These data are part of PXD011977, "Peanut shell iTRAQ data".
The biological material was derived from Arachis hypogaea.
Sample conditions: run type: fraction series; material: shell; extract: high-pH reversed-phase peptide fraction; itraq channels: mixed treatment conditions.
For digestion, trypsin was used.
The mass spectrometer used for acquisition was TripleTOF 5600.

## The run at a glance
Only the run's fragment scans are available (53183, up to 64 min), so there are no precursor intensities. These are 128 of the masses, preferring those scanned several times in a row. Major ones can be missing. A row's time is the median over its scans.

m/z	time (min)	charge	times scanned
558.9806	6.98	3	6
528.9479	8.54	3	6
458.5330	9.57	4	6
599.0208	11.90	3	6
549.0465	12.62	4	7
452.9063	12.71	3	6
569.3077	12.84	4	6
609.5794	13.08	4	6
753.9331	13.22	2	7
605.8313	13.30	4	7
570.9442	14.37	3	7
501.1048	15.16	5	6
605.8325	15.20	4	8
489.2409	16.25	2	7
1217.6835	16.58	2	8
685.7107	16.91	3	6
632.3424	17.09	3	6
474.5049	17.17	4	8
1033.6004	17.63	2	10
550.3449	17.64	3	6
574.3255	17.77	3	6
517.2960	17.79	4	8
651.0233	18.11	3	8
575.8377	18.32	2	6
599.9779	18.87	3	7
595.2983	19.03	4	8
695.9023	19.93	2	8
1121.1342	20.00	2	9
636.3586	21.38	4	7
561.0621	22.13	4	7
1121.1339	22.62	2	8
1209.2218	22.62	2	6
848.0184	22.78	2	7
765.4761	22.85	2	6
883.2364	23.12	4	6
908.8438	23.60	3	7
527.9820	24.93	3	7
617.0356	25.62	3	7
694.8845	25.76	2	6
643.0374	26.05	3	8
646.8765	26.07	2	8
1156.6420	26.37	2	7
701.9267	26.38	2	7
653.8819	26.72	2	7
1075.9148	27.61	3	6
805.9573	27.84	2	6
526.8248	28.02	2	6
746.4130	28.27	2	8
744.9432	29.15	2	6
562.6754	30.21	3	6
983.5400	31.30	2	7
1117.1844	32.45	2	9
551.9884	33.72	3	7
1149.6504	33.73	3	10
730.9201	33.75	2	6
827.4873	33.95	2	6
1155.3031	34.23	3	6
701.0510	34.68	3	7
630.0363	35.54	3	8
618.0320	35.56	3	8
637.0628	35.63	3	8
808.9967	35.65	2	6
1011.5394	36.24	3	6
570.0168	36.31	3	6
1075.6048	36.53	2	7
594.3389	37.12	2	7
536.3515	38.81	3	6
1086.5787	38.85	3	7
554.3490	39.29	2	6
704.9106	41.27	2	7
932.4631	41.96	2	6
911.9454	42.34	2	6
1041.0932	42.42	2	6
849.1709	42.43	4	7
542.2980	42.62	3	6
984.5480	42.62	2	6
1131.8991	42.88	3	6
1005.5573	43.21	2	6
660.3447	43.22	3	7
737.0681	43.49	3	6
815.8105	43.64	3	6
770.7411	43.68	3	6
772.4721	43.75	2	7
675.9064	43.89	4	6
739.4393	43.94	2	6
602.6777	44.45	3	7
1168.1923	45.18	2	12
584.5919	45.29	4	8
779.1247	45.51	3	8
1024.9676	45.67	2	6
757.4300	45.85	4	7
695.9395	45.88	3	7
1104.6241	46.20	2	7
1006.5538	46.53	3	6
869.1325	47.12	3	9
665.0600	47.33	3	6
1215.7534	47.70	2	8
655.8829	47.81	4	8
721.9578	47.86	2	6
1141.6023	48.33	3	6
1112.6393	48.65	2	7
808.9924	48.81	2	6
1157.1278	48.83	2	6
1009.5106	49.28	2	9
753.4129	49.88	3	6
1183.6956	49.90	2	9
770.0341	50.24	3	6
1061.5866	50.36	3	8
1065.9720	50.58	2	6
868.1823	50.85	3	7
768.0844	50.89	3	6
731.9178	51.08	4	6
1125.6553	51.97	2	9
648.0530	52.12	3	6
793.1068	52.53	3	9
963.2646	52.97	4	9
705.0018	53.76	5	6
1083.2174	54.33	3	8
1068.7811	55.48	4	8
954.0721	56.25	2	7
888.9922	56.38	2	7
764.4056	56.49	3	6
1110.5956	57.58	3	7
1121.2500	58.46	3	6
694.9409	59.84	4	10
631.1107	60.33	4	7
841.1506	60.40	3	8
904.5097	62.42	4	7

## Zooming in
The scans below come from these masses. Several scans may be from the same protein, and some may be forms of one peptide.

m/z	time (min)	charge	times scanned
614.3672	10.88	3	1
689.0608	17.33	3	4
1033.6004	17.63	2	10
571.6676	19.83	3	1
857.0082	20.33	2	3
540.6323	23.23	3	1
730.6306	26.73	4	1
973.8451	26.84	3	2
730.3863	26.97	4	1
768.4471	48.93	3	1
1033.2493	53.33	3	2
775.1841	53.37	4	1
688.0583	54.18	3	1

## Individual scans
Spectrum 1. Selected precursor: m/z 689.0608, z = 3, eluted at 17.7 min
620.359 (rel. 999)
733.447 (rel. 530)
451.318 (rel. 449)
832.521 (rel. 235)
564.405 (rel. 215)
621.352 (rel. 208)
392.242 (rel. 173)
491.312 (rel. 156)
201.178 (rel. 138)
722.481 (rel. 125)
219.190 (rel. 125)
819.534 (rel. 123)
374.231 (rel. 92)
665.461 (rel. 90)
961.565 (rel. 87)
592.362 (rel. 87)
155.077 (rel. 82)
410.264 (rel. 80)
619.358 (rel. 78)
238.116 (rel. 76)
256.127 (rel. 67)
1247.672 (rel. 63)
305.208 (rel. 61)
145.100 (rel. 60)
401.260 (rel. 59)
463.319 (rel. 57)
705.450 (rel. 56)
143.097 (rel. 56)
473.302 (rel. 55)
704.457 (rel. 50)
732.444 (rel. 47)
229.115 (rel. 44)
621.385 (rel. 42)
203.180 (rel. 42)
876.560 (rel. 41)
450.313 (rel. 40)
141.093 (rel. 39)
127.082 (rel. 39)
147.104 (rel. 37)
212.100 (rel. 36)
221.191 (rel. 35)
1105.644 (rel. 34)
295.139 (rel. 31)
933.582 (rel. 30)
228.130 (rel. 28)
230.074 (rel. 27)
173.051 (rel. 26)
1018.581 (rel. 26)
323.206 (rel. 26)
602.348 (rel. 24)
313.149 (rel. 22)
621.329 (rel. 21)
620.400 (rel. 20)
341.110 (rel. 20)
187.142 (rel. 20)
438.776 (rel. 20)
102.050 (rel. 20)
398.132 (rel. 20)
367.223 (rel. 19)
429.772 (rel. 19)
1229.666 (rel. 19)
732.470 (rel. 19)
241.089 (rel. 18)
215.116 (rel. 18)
Fragment assignments: 451.318: y1 | 564.405: y2 | 665.461: y3 | 722.481: y4 | 819.534: y5 | 410.264: y5 2+ | 876.560: y6 | 438.776: y6 2+ | 933.582: y7 | 392.242: b1 | 491.312: b2 | 620.359: b3 | 733.447: b4 | 832.521: b5 | 961.565: b6 | 1018.581: b7 | 704.457: y4-H2O | 705.450: y4-NH3 | 401.260: y5-H2O 2+ | 429.772: y6-H2O 2+ | 473.302: b2-H2O | 602.348: b3-H2O | 1229.666: b10-NH3 | 463.319: a2 | 592.362: a3
Assignment: [+304.2054]-SVEIVEGNGGPGTIK[+304.2054]
Confidence in the match: confident
From: Bet v I/Major latex protein domain-containing protein (Ahy_B01g055598, A0A445AWT1)

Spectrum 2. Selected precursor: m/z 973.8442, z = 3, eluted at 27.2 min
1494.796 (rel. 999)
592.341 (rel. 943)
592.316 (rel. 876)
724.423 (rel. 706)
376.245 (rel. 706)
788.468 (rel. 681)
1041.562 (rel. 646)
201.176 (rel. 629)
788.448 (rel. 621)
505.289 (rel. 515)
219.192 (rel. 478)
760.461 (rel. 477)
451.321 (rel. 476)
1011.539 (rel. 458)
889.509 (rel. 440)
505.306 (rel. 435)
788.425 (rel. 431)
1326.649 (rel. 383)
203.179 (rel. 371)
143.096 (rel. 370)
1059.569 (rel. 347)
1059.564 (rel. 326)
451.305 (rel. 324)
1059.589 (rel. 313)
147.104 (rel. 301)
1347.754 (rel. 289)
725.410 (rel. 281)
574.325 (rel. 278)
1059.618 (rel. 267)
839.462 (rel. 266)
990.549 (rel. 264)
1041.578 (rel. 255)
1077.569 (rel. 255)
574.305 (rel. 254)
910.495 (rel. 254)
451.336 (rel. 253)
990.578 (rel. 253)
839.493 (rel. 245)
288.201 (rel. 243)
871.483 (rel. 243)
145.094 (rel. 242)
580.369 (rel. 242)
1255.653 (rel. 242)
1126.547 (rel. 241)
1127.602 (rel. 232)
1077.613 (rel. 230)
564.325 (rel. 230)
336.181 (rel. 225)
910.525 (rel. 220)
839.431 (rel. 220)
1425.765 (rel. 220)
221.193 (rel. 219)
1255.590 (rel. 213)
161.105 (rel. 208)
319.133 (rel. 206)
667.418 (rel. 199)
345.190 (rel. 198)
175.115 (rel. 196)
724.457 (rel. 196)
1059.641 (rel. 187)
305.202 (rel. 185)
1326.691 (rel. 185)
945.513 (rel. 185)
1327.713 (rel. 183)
Fragment assignments: 451.321: y1 | 580.369: y2 | 724.423: y4 | 839.431: y5 | 910.495: y6 | 1011.539: y7 | 1126.547: y8 | 1255.590: y9 | 1326.649: y10 | 376.245: b1 | 505.289: b2 | 592.316: b3 | 788.448: b5 | 889.509: b6 | 990.549: b7 | 1077.569: b8 | 1494.796: b12 | 574.305: b3-H2O | 871.483: b6-H2O | 1059.564: b8-H2O | 564.325: a3
Assignment: [+304.2054]-AESPVTTSVGNFVAEDTAN[+0.9840]GSEK[+304.2054]
Confidence in the match: confident
From: Sec16 Sec23-binding domain-containing protein (Ahy_A03g016018, A0A445E1Z9)

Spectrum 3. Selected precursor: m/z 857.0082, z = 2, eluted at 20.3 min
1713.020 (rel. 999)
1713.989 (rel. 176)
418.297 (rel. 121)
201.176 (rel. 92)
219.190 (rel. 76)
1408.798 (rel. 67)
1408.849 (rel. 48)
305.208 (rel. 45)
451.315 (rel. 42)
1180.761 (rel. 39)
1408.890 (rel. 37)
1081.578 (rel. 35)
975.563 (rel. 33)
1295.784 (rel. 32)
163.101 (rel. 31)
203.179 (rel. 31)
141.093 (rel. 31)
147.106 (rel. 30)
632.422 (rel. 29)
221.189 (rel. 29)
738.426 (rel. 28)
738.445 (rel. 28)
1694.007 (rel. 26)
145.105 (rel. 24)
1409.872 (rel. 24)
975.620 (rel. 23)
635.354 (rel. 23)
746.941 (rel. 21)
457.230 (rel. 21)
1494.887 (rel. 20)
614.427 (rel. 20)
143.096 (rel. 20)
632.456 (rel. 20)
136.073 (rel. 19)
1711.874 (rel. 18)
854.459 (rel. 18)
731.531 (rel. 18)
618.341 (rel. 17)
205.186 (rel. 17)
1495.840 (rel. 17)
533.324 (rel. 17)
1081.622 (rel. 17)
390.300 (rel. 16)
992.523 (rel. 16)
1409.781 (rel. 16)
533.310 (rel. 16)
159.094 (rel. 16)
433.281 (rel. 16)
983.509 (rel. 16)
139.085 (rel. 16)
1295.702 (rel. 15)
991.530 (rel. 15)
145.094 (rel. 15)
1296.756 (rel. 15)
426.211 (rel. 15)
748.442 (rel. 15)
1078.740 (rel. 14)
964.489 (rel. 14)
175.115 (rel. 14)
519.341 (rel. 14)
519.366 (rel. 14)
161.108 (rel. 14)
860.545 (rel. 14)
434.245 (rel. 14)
Fragment assignments: 451.315: y1 | 738.426: y4 | 1081.578: y7 | 1295.702: y9 | 418.297: b1 | 519.341: b2 | 632.422: b3 | 860.545: b5 | 975.563: b6 | 964.489: y6-H2O | 614.427: b3-H2O | 390.300: a1
Assignment: [+304.2054]-LTIVEDGETK[+304.2054]
Confidence in the match: probable
From: Bet v I/Major latex protein domain-containing protein (Ahy_B01g055598, A0A445AWT1)

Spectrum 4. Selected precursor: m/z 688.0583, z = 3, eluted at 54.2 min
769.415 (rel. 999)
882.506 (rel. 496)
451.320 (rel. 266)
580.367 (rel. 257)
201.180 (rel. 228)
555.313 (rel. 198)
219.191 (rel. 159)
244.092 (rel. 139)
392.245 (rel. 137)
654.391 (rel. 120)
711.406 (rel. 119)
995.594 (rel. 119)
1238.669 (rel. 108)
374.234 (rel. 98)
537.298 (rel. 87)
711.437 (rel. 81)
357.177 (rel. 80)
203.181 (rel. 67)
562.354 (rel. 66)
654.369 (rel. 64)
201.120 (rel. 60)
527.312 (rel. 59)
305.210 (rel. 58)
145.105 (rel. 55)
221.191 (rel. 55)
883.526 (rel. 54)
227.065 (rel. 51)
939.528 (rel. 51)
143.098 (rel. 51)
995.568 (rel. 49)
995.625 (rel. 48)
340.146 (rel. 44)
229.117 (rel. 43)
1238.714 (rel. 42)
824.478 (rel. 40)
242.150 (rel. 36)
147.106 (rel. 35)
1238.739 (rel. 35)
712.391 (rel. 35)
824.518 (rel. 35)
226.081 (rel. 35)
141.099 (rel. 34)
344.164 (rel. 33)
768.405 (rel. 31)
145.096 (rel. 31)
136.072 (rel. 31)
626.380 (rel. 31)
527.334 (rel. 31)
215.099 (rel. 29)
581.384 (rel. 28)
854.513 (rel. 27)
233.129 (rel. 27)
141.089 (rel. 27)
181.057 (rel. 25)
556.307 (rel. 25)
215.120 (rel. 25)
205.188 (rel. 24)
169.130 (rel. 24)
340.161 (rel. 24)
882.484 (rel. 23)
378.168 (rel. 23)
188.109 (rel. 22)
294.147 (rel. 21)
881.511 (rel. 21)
Fragment assignments: 451.320: y1 | 580.367: y2 | 711.406: y3 | 824.478: y4 | 939.528: y5 | 392.245: b1 | 555.313: b2 | 654.369: b3 | 769.415: b4 | 882.484: b5 | 995.568: b6 | 1238.669: b8 | 562.354: y2-H2O | 537.298: b2-H2O | 527.312: a2 | 626.380: a3 | 242.150: int(LQ) | 244.092: int(QD) | 357.177: int(LQD) | 378.168: int(YVD)
Assignment: [+304.2054]-SYVDLLQDLMEK[+304.2054]
Confidence in the match: confident
From: Sec16 Sec23-binding domain-containing protein (Ahy_A03g016018, A0A445E1Z9)

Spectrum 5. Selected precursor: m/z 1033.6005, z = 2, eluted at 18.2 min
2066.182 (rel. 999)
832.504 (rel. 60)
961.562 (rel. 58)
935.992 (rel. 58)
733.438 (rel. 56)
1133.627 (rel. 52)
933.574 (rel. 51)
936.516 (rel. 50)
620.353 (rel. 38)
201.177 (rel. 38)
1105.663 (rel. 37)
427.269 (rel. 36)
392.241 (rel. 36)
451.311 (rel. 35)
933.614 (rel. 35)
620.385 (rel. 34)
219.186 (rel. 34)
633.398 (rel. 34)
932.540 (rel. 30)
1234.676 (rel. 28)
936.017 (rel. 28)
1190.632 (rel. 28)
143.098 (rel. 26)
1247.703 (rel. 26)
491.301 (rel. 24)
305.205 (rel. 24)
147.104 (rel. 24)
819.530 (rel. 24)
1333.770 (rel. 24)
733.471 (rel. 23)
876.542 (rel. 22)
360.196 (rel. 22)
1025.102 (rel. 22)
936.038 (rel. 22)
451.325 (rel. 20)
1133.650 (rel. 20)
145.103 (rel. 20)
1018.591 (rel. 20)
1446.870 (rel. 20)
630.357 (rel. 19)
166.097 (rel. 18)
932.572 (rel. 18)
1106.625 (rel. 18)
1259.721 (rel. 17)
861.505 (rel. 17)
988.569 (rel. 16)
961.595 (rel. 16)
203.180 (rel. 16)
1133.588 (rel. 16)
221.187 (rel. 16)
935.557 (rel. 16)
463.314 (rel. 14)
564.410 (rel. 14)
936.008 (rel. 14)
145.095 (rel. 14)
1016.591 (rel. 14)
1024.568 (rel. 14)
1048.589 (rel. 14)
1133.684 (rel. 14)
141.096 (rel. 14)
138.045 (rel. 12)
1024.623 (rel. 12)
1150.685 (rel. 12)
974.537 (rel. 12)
Relative to scan 1, the neutral mass is about 1.03 Da heavier. Shared peaks include that scan's b5, b6, b7, y1, y2, y5, y6 and y7.
Fragment assignments: 451.325: y1 | 564.410: y2 | 819.530: y5 | 876.542: y6 | 933.574: y7 | 1048.589: y8 | 1234.676: y10 | 392.241: b1 | 620.353: b3 | 733.438: b4 | 832.504: b5 | 961.562: b6 | 1018.591: b7 | 1133.588: b8 | 1190.632: b9 | 463.314: a2 | 1024.568: p-H2O 2+ | 2066.182: p
Assignment: [+304.2054]-SVEIVEGN[+0.9840]GGPGTIK[+304.2054]
Confidence in the match: confident
From: Bet v I/Major latex protein domain-containing protein (Ahy_B01g055598, A0A445AWT1)

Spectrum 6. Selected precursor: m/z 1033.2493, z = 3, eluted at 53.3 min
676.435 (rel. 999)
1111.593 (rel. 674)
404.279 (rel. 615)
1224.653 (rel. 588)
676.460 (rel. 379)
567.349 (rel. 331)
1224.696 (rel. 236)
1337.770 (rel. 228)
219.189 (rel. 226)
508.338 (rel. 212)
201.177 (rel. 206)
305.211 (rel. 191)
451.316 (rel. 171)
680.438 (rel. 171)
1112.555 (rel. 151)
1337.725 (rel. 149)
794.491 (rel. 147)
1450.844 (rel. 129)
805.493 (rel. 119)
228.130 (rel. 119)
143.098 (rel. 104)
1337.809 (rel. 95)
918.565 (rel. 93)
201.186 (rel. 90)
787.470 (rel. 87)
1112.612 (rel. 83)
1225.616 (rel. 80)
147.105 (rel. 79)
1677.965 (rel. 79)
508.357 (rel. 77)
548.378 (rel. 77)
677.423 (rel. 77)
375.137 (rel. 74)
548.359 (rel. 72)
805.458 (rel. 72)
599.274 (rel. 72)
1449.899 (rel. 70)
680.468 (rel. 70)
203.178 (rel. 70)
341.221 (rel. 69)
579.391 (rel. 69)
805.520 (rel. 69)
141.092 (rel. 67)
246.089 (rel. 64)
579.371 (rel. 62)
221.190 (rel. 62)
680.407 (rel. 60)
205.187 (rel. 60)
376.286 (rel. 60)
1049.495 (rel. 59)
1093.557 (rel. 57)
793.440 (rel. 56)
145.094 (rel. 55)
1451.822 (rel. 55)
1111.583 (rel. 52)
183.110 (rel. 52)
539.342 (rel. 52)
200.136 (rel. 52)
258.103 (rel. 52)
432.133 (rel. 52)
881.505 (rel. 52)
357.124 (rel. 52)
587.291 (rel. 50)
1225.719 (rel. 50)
Fragment assignments: 451.316: y1 | 508.338: y2 | 579.371: y3 | 676.435: y4 | 805.458: y5 | 918.565: y6 | 404.279: b1 | 567.349: b2 | 680.438: b3 | 881.505: b5 | 1224.653: b8 | 1337.725: b9 | 1677.965: b12 | 787.470: y5-H2O | 1093.557: b7-H2O | 376.286: a1 | 539.342: a2 | 246.089: int(MN) | 341.221: int(LLN) | 357.124: int(EMN-H2O) | 375.137: int(EMN) | 305.211: whole tag
Assignment: [+304.2054]-VYLNSDDLLLNLQEMNLEPAGK[+304.2054]
Confidence in the match: confident
From: a variant or close relative of Prohibitin (Ahy_B08g090082, A0A444XZG4)

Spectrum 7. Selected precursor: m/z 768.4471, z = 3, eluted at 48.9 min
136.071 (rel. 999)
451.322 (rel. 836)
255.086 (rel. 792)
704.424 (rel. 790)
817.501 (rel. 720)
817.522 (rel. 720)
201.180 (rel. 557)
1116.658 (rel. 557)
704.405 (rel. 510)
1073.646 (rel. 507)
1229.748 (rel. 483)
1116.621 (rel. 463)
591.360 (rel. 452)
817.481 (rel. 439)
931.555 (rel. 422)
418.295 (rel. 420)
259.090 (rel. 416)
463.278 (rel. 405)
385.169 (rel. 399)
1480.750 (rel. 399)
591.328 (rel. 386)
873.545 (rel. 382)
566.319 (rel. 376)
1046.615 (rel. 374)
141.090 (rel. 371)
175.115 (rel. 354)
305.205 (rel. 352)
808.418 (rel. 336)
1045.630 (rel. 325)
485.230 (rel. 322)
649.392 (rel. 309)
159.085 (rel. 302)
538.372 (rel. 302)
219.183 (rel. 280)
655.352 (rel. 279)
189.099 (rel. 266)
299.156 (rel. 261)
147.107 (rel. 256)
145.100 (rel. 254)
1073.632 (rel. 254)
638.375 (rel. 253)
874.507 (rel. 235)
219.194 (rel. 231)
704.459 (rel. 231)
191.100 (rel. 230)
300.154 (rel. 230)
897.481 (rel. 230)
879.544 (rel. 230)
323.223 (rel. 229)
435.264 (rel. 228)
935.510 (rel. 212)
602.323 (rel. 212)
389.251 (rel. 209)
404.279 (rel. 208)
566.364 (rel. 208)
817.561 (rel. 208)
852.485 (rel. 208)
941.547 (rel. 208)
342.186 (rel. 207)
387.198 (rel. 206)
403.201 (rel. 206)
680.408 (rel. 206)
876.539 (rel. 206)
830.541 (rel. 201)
Fragment assignments: 389.251: y3 | 649.392: y5 | 1116.621: y10 | 463.278: b2 | 704.424: b4 | 817.501: b5 | 1073.632: b8 | 1045.630: a8
Assignment: [+304.2054]-SAQLIGQAIANNPAFITLR selected as M+1
Confidence in the match: possible
From: Prohibitin (Ahy_B08g090082, A0A444XZG4), if the peptide is right

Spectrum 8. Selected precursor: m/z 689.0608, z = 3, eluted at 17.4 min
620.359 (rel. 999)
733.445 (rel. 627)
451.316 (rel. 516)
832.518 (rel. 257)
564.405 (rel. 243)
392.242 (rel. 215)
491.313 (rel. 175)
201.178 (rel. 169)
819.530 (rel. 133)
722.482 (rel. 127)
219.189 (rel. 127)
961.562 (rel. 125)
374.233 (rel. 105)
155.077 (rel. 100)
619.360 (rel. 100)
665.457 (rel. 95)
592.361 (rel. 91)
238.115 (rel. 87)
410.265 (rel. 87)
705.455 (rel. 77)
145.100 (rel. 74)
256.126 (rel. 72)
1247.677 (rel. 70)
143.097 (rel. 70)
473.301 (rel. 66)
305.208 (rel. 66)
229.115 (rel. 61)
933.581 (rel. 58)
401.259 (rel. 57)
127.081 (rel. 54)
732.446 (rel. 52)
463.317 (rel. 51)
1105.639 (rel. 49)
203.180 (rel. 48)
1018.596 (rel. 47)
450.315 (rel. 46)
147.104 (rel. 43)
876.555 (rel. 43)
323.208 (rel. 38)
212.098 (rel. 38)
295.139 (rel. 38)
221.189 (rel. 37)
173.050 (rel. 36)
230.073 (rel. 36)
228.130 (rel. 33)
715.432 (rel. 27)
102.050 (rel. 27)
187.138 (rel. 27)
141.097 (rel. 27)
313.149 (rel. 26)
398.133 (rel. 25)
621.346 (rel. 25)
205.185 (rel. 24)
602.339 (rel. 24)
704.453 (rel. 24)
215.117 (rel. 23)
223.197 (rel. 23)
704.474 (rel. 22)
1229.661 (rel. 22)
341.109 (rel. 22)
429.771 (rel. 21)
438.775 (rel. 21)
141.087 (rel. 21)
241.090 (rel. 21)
Same precursor as scan 1 and at about the same time. Recurring here: that scan's y2, y3, y4, y5, y5 2+, y6, y6 2+ and y7.
Fragment assignments: 451.316: y1 | 564.405: y2 | 665.457: y3 | 722.482: y4 | 819.530: y5 | 410.265: y5 2+ | 876.555: y6 | 438.775: y6 2+ | 933.581: y7 | 392.242: b1 | 491.313: b2 | 620.359: b3 | 733.445: b4 | 832.518: b5 | 961.562: b6 | 1018.596: b7 | 704.453: y4-H2O | 705.455: y4-NH3 | 401.259: y5-H2O 2+ | 429.771: y6-H2O 2+ | 473.301: b2-H2O | 602.339: b3-H2O | 715.432: b4-H2O | 1229.661: b10-NH3 | 463.317: a2 | 592.361: a3
Assignment: [+304.2054]-SVEIVEGNGGPGTIK[+304.2054]
Confidence in the match: confident
From: Bet v I/Major latex protein domain-containing protein (Ahy_B01g055598, A0A445AWT1)

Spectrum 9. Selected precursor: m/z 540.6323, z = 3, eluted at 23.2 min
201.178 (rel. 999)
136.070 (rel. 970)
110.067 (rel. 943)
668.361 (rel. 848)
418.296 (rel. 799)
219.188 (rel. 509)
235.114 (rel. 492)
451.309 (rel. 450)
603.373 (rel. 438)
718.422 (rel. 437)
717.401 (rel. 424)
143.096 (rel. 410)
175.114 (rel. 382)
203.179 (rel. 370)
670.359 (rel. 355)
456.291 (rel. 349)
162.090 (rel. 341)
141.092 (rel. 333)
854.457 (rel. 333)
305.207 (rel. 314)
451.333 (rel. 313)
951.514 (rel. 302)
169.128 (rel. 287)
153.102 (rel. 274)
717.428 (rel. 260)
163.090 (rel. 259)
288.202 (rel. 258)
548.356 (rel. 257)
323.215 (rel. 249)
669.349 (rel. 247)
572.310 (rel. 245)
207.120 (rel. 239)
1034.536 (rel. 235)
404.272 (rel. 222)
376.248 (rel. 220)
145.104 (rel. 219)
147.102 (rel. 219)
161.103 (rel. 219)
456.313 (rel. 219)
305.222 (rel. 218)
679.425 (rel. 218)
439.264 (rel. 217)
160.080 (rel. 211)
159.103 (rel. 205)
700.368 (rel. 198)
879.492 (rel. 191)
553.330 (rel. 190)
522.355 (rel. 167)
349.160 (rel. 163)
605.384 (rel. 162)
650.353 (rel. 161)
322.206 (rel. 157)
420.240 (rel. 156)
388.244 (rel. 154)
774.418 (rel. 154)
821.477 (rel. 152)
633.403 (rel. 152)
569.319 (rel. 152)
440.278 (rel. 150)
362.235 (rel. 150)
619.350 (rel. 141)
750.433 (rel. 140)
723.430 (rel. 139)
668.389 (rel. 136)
Fragment assignments: 288.202: y2 | 456.291: y4 | 717.401: y6 | 854.457: y7 | 951.514: y8 | 553.330: b2 | 668.361: b3 | 439.264: y4-NH3 | 700.368: y6-NH3 | 650.353: b3-H2O
Assignment: [+304.2054]-TFDPHNFPALR selected as M+1
Confidence in the match: confident
From: Sec16 Sec23-binding domain-containing protein (Ahy_A03g016018, A0A445E1Z9)

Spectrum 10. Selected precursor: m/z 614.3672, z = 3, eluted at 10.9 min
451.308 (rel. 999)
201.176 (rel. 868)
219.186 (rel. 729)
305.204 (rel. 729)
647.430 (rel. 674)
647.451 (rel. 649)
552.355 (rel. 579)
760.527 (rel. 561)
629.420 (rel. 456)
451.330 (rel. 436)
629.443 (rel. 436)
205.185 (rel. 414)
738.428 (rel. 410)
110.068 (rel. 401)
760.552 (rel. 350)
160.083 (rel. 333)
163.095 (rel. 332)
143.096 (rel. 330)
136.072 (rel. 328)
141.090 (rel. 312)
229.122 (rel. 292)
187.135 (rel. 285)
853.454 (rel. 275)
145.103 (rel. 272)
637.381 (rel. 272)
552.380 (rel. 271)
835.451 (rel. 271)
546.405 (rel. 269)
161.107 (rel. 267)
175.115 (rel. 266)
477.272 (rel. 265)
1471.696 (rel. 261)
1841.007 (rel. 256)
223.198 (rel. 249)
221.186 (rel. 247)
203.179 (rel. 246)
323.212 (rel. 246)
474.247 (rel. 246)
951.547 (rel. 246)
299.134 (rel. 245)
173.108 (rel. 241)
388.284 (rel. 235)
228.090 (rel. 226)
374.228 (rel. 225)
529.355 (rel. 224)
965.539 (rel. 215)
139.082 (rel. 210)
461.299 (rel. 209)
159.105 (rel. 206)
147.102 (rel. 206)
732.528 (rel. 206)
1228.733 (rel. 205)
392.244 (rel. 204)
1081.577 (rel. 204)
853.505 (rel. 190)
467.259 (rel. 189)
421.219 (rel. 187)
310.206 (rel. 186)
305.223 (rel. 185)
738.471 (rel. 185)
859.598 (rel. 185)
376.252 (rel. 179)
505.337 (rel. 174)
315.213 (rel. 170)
Relative to scan 3, the neutral mass is about 128.08 Da heavier. The peaks in common include scan 3's y4 and y7. Moved by the same mass: scan 3's b2 to 647.430 (b3 here).
Fragment assignments: 552.355: y2 | 738.428: y4 | 853.454: y5 | 1081.577: y7 | 647.430: b3 | 760.527: b4 | 859.598: b5 | 835.451: y5-H2O | 529.355: b2-NH3 | 629.420: b3-H2O | 315.213: b3-H2O 2+ | 732.528: a4
Assignment: K[+304.2054]LTIVEDGETK[+304.2054]
Confidence in the match: probable
From: Bet v I/Major latex protein domain-containing protein (Ahy_B01g055598, A0A445AWT1)

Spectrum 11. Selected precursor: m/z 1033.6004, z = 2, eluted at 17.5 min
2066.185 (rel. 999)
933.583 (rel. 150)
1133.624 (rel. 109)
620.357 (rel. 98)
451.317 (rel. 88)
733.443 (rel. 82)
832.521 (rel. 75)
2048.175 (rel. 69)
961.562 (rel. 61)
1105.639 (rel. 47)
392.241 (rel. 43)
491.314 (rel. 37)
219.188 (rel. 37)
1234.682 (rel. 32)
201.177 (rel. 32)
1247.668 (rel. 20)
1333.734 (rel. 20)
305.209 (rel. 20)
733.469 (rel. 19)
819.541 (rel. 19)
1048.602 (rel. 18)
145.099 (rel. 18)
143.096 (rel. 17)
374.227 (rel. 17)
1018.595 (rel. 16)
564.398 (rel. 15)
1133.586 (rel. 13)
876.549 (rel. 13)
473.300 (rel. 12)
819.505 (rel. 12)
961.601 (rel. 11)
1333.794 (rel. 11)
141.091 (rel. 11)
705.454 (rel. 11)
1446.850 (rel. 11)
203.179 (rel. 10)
The same precursor as scan 5. Recurring here: that scan's b6, b8, y1, y2, y6, y7, y8 and y10.
Fragment assignments: 451.317: y1 | 564.398: y2 | 876.549: y6 | 933.583: y7 | 1048.602: y8 | 1234.682: y10 | 1333.734: y11 | 392.241: b1 | 491.314: b2 | 620.357: b3 | 733.443: b4 | 832.521: b5 | 961.562: b6 | 1133.586: b8 | 705.454: y4-NH3 | 473.300: b2-H2O
Assignment: [+304.2054]-SVEIVEGN[+0.9840]GGPGTIK[+304.2054]
Confidence in the match: confident
From: Bet v I/Major latex protein domain-containing protein (Ahy_B01g055598, A0A445AWT1)

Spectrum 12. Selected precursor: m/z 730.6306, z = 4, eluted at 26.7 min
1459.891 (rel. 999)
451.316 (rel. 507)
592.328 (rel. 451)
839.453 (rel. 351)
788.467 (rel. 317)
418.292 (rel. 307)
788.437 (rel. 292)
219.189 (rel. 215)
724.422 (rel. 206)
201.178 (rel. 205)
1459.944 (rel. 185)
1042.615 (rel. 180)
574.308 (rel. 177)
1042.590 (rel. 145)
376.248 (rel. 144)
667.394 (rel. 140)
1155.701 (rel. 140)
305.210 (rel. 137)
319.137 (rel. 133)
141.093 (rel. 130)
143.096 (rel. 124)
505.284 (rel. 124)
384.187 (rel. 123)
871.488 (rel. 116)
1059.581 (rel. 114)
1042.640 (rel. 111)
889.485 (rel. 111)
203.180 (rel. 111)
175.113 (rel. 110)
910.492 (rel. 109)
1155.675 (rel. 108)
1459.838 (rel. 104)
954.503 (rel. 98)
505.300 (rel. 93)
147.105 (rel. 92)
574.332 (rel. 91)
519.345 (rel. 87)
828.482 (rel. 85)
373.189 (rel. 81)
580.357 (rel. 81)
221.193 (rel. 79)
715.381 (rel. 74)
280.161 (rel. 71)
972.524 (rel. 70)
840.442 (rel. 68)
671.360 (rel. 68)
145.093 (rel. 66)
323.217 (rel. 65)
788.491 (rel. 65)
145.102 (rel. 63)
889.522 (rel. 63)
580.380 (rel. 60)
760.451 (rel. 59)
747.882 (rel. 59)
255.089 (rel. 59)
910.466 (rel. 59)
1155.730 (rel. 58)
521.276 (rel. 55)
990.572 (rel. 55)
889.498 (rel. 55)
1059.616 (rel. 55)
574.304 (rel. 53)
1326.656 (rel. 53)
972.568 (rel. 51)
Same neutral mass as scan 2, in a different charge state and at about the same time. Recurring here: that scan's b2, b3, b5, b6, y1, y2, y4 and y10.
Fragment assignments: 451.316: y1 | 580.357: y2 | 667.394: y3 | 724.422: y4 | 839.453: y5 | 910.466: y6 | 1326.656: y10 | 376.248: b1 | 505.300: b2 | 592.328: b3 | 788.437: b5 | 889.498: b6 | 574.308: b3-H2O | 671.360: b4-H2O | 871.488: b6-H2O | 972.524: b7-H2O | 1059.581: b8-H2O | 760.451: a5
Assignment: [+304.2054]-AESPVTTSVGNFVAEDTAN[+0.9840]GSEK[+304.2054]
Confidence in the match: confident
From: Sec16 Sec23-binding domain-containing protein (Ahy_A03g016018, A0A445E1Z9)

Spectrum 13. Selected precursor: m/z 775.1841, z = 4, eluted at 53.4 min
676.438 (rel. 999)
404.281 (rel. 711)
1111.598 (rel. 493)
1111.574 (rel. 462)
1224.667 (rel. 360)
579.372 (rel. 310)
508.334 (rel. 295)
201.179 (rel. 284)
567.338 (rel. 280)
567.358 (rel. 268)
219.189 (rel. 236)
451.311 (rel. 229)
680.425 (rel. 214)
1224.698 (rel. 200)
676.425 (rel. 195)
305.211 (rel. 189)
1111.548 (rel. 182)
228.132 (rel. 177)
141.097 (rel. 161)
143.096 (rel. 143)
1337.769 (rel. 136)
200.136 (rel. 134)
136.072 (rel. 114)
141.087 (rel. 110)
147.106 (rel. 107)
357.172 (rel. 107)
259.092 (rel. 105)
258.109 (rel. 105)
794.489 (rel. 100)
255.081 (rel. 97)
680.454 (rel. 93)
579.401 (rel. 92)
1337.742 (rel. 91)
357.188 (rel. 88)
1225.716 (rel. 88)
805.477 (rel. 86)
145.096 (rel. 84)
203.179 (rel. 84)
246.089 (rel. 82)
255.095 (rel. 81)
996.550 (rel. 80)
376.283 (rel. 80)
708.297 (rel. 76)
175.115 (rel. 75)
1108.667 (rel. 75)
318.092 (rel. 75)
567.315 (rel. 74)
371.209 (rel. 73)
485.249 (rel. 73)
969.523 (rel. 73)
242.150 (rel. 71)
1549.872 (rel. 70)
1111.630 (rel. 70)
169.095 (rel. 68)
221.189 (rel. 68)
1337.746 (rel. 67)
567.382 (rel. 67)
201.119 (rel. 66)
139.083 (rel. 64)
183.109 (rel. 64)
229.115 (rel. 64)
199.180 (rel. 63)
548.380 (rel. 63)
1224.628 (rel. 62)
Same neutral mass as scan 6, at another charge and at about the same time. The peaks in common include scan 6's b3, b8, b9, y1, y2, y3, y4 and y5.
Fragment assignments: 451.311: y1 | 508.334: y2 | 579.372: y3 | 676.425: y4 | 805.477: y5 | 404.281: b1 | 567.338: b2 | 680.425: b3 | 1111.548: b7 | 1224.628: b8 | 1337.742: b9 | 376.283: a1 | 318.092: int(SDD) | 357.172: int(NLE) | 136.072: immonium Y | 305.211: whole tag
Assignment: [+304.2054]-VYLNSDDLLLNLQEMNLEPAGK[+304.2054]
Confidence in the match: confident
From: a variant or close relative of Prohibitin (Ahy_B08g090082, A0A444XZG4)

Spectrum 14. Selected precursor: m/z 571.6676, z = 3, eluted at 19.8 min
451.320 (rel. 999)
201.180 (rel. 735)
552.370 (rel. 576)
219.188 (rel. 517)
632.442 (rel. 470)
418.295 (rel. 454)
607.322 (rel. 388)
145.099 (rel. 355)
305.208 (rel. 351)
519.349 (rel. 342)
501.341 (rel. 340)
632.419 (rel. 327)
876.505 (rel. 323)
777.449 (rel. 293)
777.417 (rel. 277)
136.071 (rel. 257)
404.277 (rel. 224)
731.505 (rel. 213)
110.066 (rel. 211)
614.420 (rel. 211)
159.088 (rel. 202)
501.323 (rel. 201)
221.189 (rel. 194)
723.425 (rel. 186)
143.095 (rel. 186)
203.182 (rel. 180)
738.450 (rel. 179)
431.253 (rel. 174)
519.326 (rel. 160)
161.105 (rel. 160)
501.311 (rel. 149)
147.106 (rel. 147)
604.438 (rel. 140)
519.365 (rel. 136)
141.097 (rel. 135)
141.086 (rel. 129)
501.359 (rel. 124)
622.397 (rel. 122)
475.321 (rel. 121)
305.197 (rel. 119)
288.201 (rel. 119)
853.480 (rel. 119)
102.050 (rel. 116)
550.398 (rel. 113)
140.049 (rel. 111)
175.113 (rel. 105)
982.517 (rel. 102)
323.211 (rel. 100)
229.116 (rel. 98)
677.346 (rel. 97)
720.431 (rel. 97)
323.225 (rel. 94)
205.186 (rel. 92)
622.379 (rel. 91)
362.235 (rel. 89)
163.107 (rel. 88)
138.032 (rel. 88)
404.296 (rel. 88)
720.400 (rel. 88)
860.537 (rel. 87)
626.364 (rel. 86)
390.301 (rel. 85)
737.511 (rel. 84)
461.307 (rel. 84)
The same neutral mass as scan 3, at another charge. Recurring here: that scan's b1, b2, b3, b5 and y1.
Fragment assignments: 451.320: y1 | 552.370: y2 | 982.517: y6 | 418.295: b1 | 519.349: b2 | 632.419: b3 | 731.505: b4 | 860.537: b5 | 720.431: y4-H2O | 501.341: b2-H2O | 614.420: b3-H2O | 390.301: a1 | 604.438: a3
Assignment: [+304.2054]-LTIVEDGETK[+304.2054]
Confidence in the match: confident
From: Bet v I/Major latex protein domain-containing protein (Ahy_B01g055598, A0A445AWT1)

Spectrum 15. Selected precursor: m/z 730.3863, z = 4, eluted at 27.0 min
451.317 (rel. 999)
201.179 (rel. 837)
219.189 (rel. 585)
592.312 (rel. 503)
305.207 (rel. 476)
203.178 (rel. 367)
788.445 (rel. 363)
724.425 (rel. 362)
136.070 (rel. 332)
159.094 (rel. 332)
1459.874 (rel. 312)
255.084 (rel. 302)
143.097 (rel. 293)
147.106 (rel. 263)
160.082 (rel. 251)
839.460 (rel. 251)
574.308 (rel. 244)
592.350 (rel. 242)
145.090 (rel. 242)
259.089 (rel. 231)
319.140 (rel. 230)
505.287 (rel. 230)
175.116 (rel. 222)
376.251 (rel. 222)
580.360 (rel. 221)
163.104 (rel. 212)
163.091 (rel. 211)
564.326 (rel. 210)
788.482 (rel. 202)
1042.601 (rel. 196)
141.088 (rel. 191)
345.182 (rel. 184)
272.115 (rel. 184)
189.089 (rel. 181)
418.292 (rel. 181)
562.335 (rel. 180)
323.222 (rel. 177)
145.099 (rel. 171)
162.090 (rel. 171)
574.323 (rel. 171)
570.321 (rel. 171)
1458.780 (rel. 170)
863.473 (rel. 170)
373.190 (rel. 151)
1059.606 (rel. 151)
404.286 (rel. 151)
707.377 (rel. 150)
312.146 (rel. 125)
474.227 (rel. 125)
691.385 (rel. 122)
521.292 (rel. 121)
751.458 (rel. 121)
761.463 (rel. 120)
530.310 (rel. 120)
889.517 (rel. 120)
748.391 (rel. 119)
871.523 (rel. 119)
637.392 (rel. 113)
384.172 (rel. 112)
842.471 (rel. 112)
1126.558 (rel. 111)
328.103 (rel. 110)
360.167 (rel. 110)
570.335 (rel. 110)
Relative to scan 12, this peptide measures about 0.98 Da lighter. Recurring here: scan 12's b1, b2, b5, y1, y2 and y4.
Fragment assignments: 451.317: y1 | 580.360: y2 | 724.425: y4 | 376.251: b1 | 505.287: b2 | 788.445: b5 | 707.377: y4-NH3 | 574.308: b3-H2O | 564.326: a3 | 319.140: int(GNF)
Assignment: [+304.2054]-AESPVTTSVGNFVAEDTANGSEK[+304.2054]
Confidence in the match: probable
From: Sec16 Sec23-binding domain-containing protein (Ahy_A03g016018, A0A445E1Z9)

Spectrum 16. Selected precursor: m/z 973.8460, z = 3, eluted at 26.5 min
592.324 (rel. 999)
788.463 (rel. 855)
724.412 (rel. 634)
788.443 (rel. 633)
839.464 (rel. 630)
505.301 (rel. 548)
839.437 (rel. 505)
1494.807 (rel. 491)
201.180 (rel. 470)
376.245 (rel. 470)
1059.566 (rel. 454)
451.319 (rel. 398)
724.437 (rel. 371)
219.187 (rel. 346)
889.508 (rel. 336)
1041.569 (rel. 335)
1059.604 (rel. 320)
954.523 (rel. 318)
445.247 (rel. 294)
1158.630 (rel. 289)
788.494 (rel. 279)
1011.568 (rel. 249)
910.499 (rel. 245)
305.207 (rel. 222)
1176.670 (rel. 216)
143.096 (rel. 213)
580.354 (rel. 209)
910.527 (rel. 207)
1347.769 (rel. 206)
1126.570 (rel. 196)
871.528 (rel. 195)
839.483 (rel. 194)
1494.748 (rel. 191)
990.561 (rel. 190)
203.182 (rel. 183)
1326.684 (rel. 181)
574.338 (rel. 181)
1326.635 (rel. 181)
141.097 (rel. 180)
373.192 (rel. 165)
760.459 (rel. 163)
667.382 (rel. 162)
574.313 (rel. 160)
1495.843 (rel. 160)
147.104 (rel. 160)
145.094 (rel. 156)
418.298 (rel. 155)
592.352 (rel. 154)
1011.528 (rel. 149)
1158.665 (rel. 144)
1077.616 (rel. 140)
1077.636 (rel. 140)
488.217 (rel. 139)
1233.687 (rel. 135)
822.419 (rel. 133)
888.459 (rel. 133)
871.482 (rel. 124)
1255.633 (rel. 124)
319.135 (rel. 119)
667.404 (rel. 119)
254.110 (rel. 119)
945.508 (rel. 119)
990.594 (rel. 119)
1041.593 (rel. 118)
Same precursor as scan 2. The peaks in common include that scan's b5, b6, y1, y4, y5, y7, y8 and y10.
Fragment assignments: 451.319: y1 | 580.354: y2 | 667.382: y3 | 724.412: y4 | 839.437: y5 | 1011.528: y7 | 1126.570: y8 | 1326.635: y10 | 376.245: b1 | 505.301: b2 | 592.324: b3 | 788.443: b5 | 889.508: b6 | 1233.687: b10 | 1494.748: b12 | 822.419: y5-NH3 | 574.313: b3-H2O | 871.482: b6-H2O | 1059.566: b8-H2O | 1158.630: b9-H2O
Assignment: [+304.2054]-AESPVTTSVGNFVAEDTAN[+0.9840]GSEK[+304.2054]
Confidence in the match: confident
From: Sec16 Sec23-binding domain-containing protein (Ahy_A03g016018, A0A445E1Z9)

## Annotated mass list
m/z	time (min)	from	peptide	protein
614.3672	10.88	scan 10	K[+304.2054]LTIVEDGETK[+304.2054]	Bet v I/Major latex protein domain-containing protein (A0A445AWT1)
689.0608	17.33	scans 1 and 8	[+304.2054]-SVEIVEGNGGPGTIK[+304.2054]	Bet v I/Major latex protein domain-containing protein (A0A445AWT1)
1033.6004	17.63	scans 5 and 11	[+304.2054]-SVEIVEGN[+0.9840]GGPGTIK[+304.2054]	Bet v I/Major latex protein domain-containing protein (A0A445AWT1)
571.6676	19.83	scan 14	[+304.2054]-LTIVEDGETK[+304.2054]	Bet v I/Major latex protein domain-containing protein (A0A445AWT1)
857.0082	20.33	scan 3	[+304.2054]-LTIVEDGETK[+304.2054]	Bet v I/Major latex protein domain-containing protein (A0A445AWT1)
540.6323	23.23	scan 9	[+304.2054]-TFDPHNFPALR selected as M+1	Sec16 Sec23-binding domain-containing protein (A0A445E1Z9)
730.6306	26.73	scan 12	[+304.2054]-AESPVTTSVGNFVAEDTAN[+0.9840]GSEK[+304.2054]	Sec16 Sec23-binding domain-containing protein (A0A445E1Z9)
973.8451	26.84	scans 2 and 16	[+304.2054]-AESPVTTSVGNFVAEDTAN[+0.9840]GSEK[+304.2054]	Sec16 Sec23-binding domain-containing protein (A0A445E1Z9)
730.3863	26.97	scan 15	[+304.2054]-AESPVTTSVGNFVAEDTANGSEK[+304.2054]	Sec16 Sec23-binding domain-containing protein (A0A445E1Z9)
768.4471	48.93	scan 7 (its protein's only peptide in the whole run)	[+304.2054]-SAQLIGQAIANNPAFITLR selected as M+1 (uncertain)	Prohibitin (A0A444XZG4), if the peptide is right (rests on one peptide)
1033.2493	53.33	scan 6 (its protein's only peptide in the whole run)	[+304.2054]-VYLNSDDLLLNLQEMNLEPAGK[+304.2054]	a variant or close relative of Prohibitin (A0A444XZG4) (rests on one peptide)
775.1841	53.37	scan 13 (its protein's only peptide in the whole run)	[+304.2054]-VYLNSDDLLLNLQEMNLEPAGK[+304.2054]	a variant or close relative of Prohibitin (A0A444XZG4) (rests on one peptide)
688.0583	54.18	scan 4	[+304.2054]-SYVDLLQDLMEK[+304.2054]	Sec16 Sec23-binding domain-containing protein (A0A445E1Z9)

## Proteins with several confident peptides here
- Scans 1, 3, 5, 8, 10, 11 and 14: 3 peptides of Bet v I/Major latex protein domain-containing protein (Ahy_B01g055598, A0A445AWT1). These scans cover residues 39-64 of its 283 residues.
- Scans 2, 4, 9, 12, 15 and 16: 3 peptides of Sec16 Sec23-binding domain-containing protein (Ahy_A03g016018, A0A445E1Z9). These scans cover residues 525-547, 707-718 and 892-902 of its 1117 residues.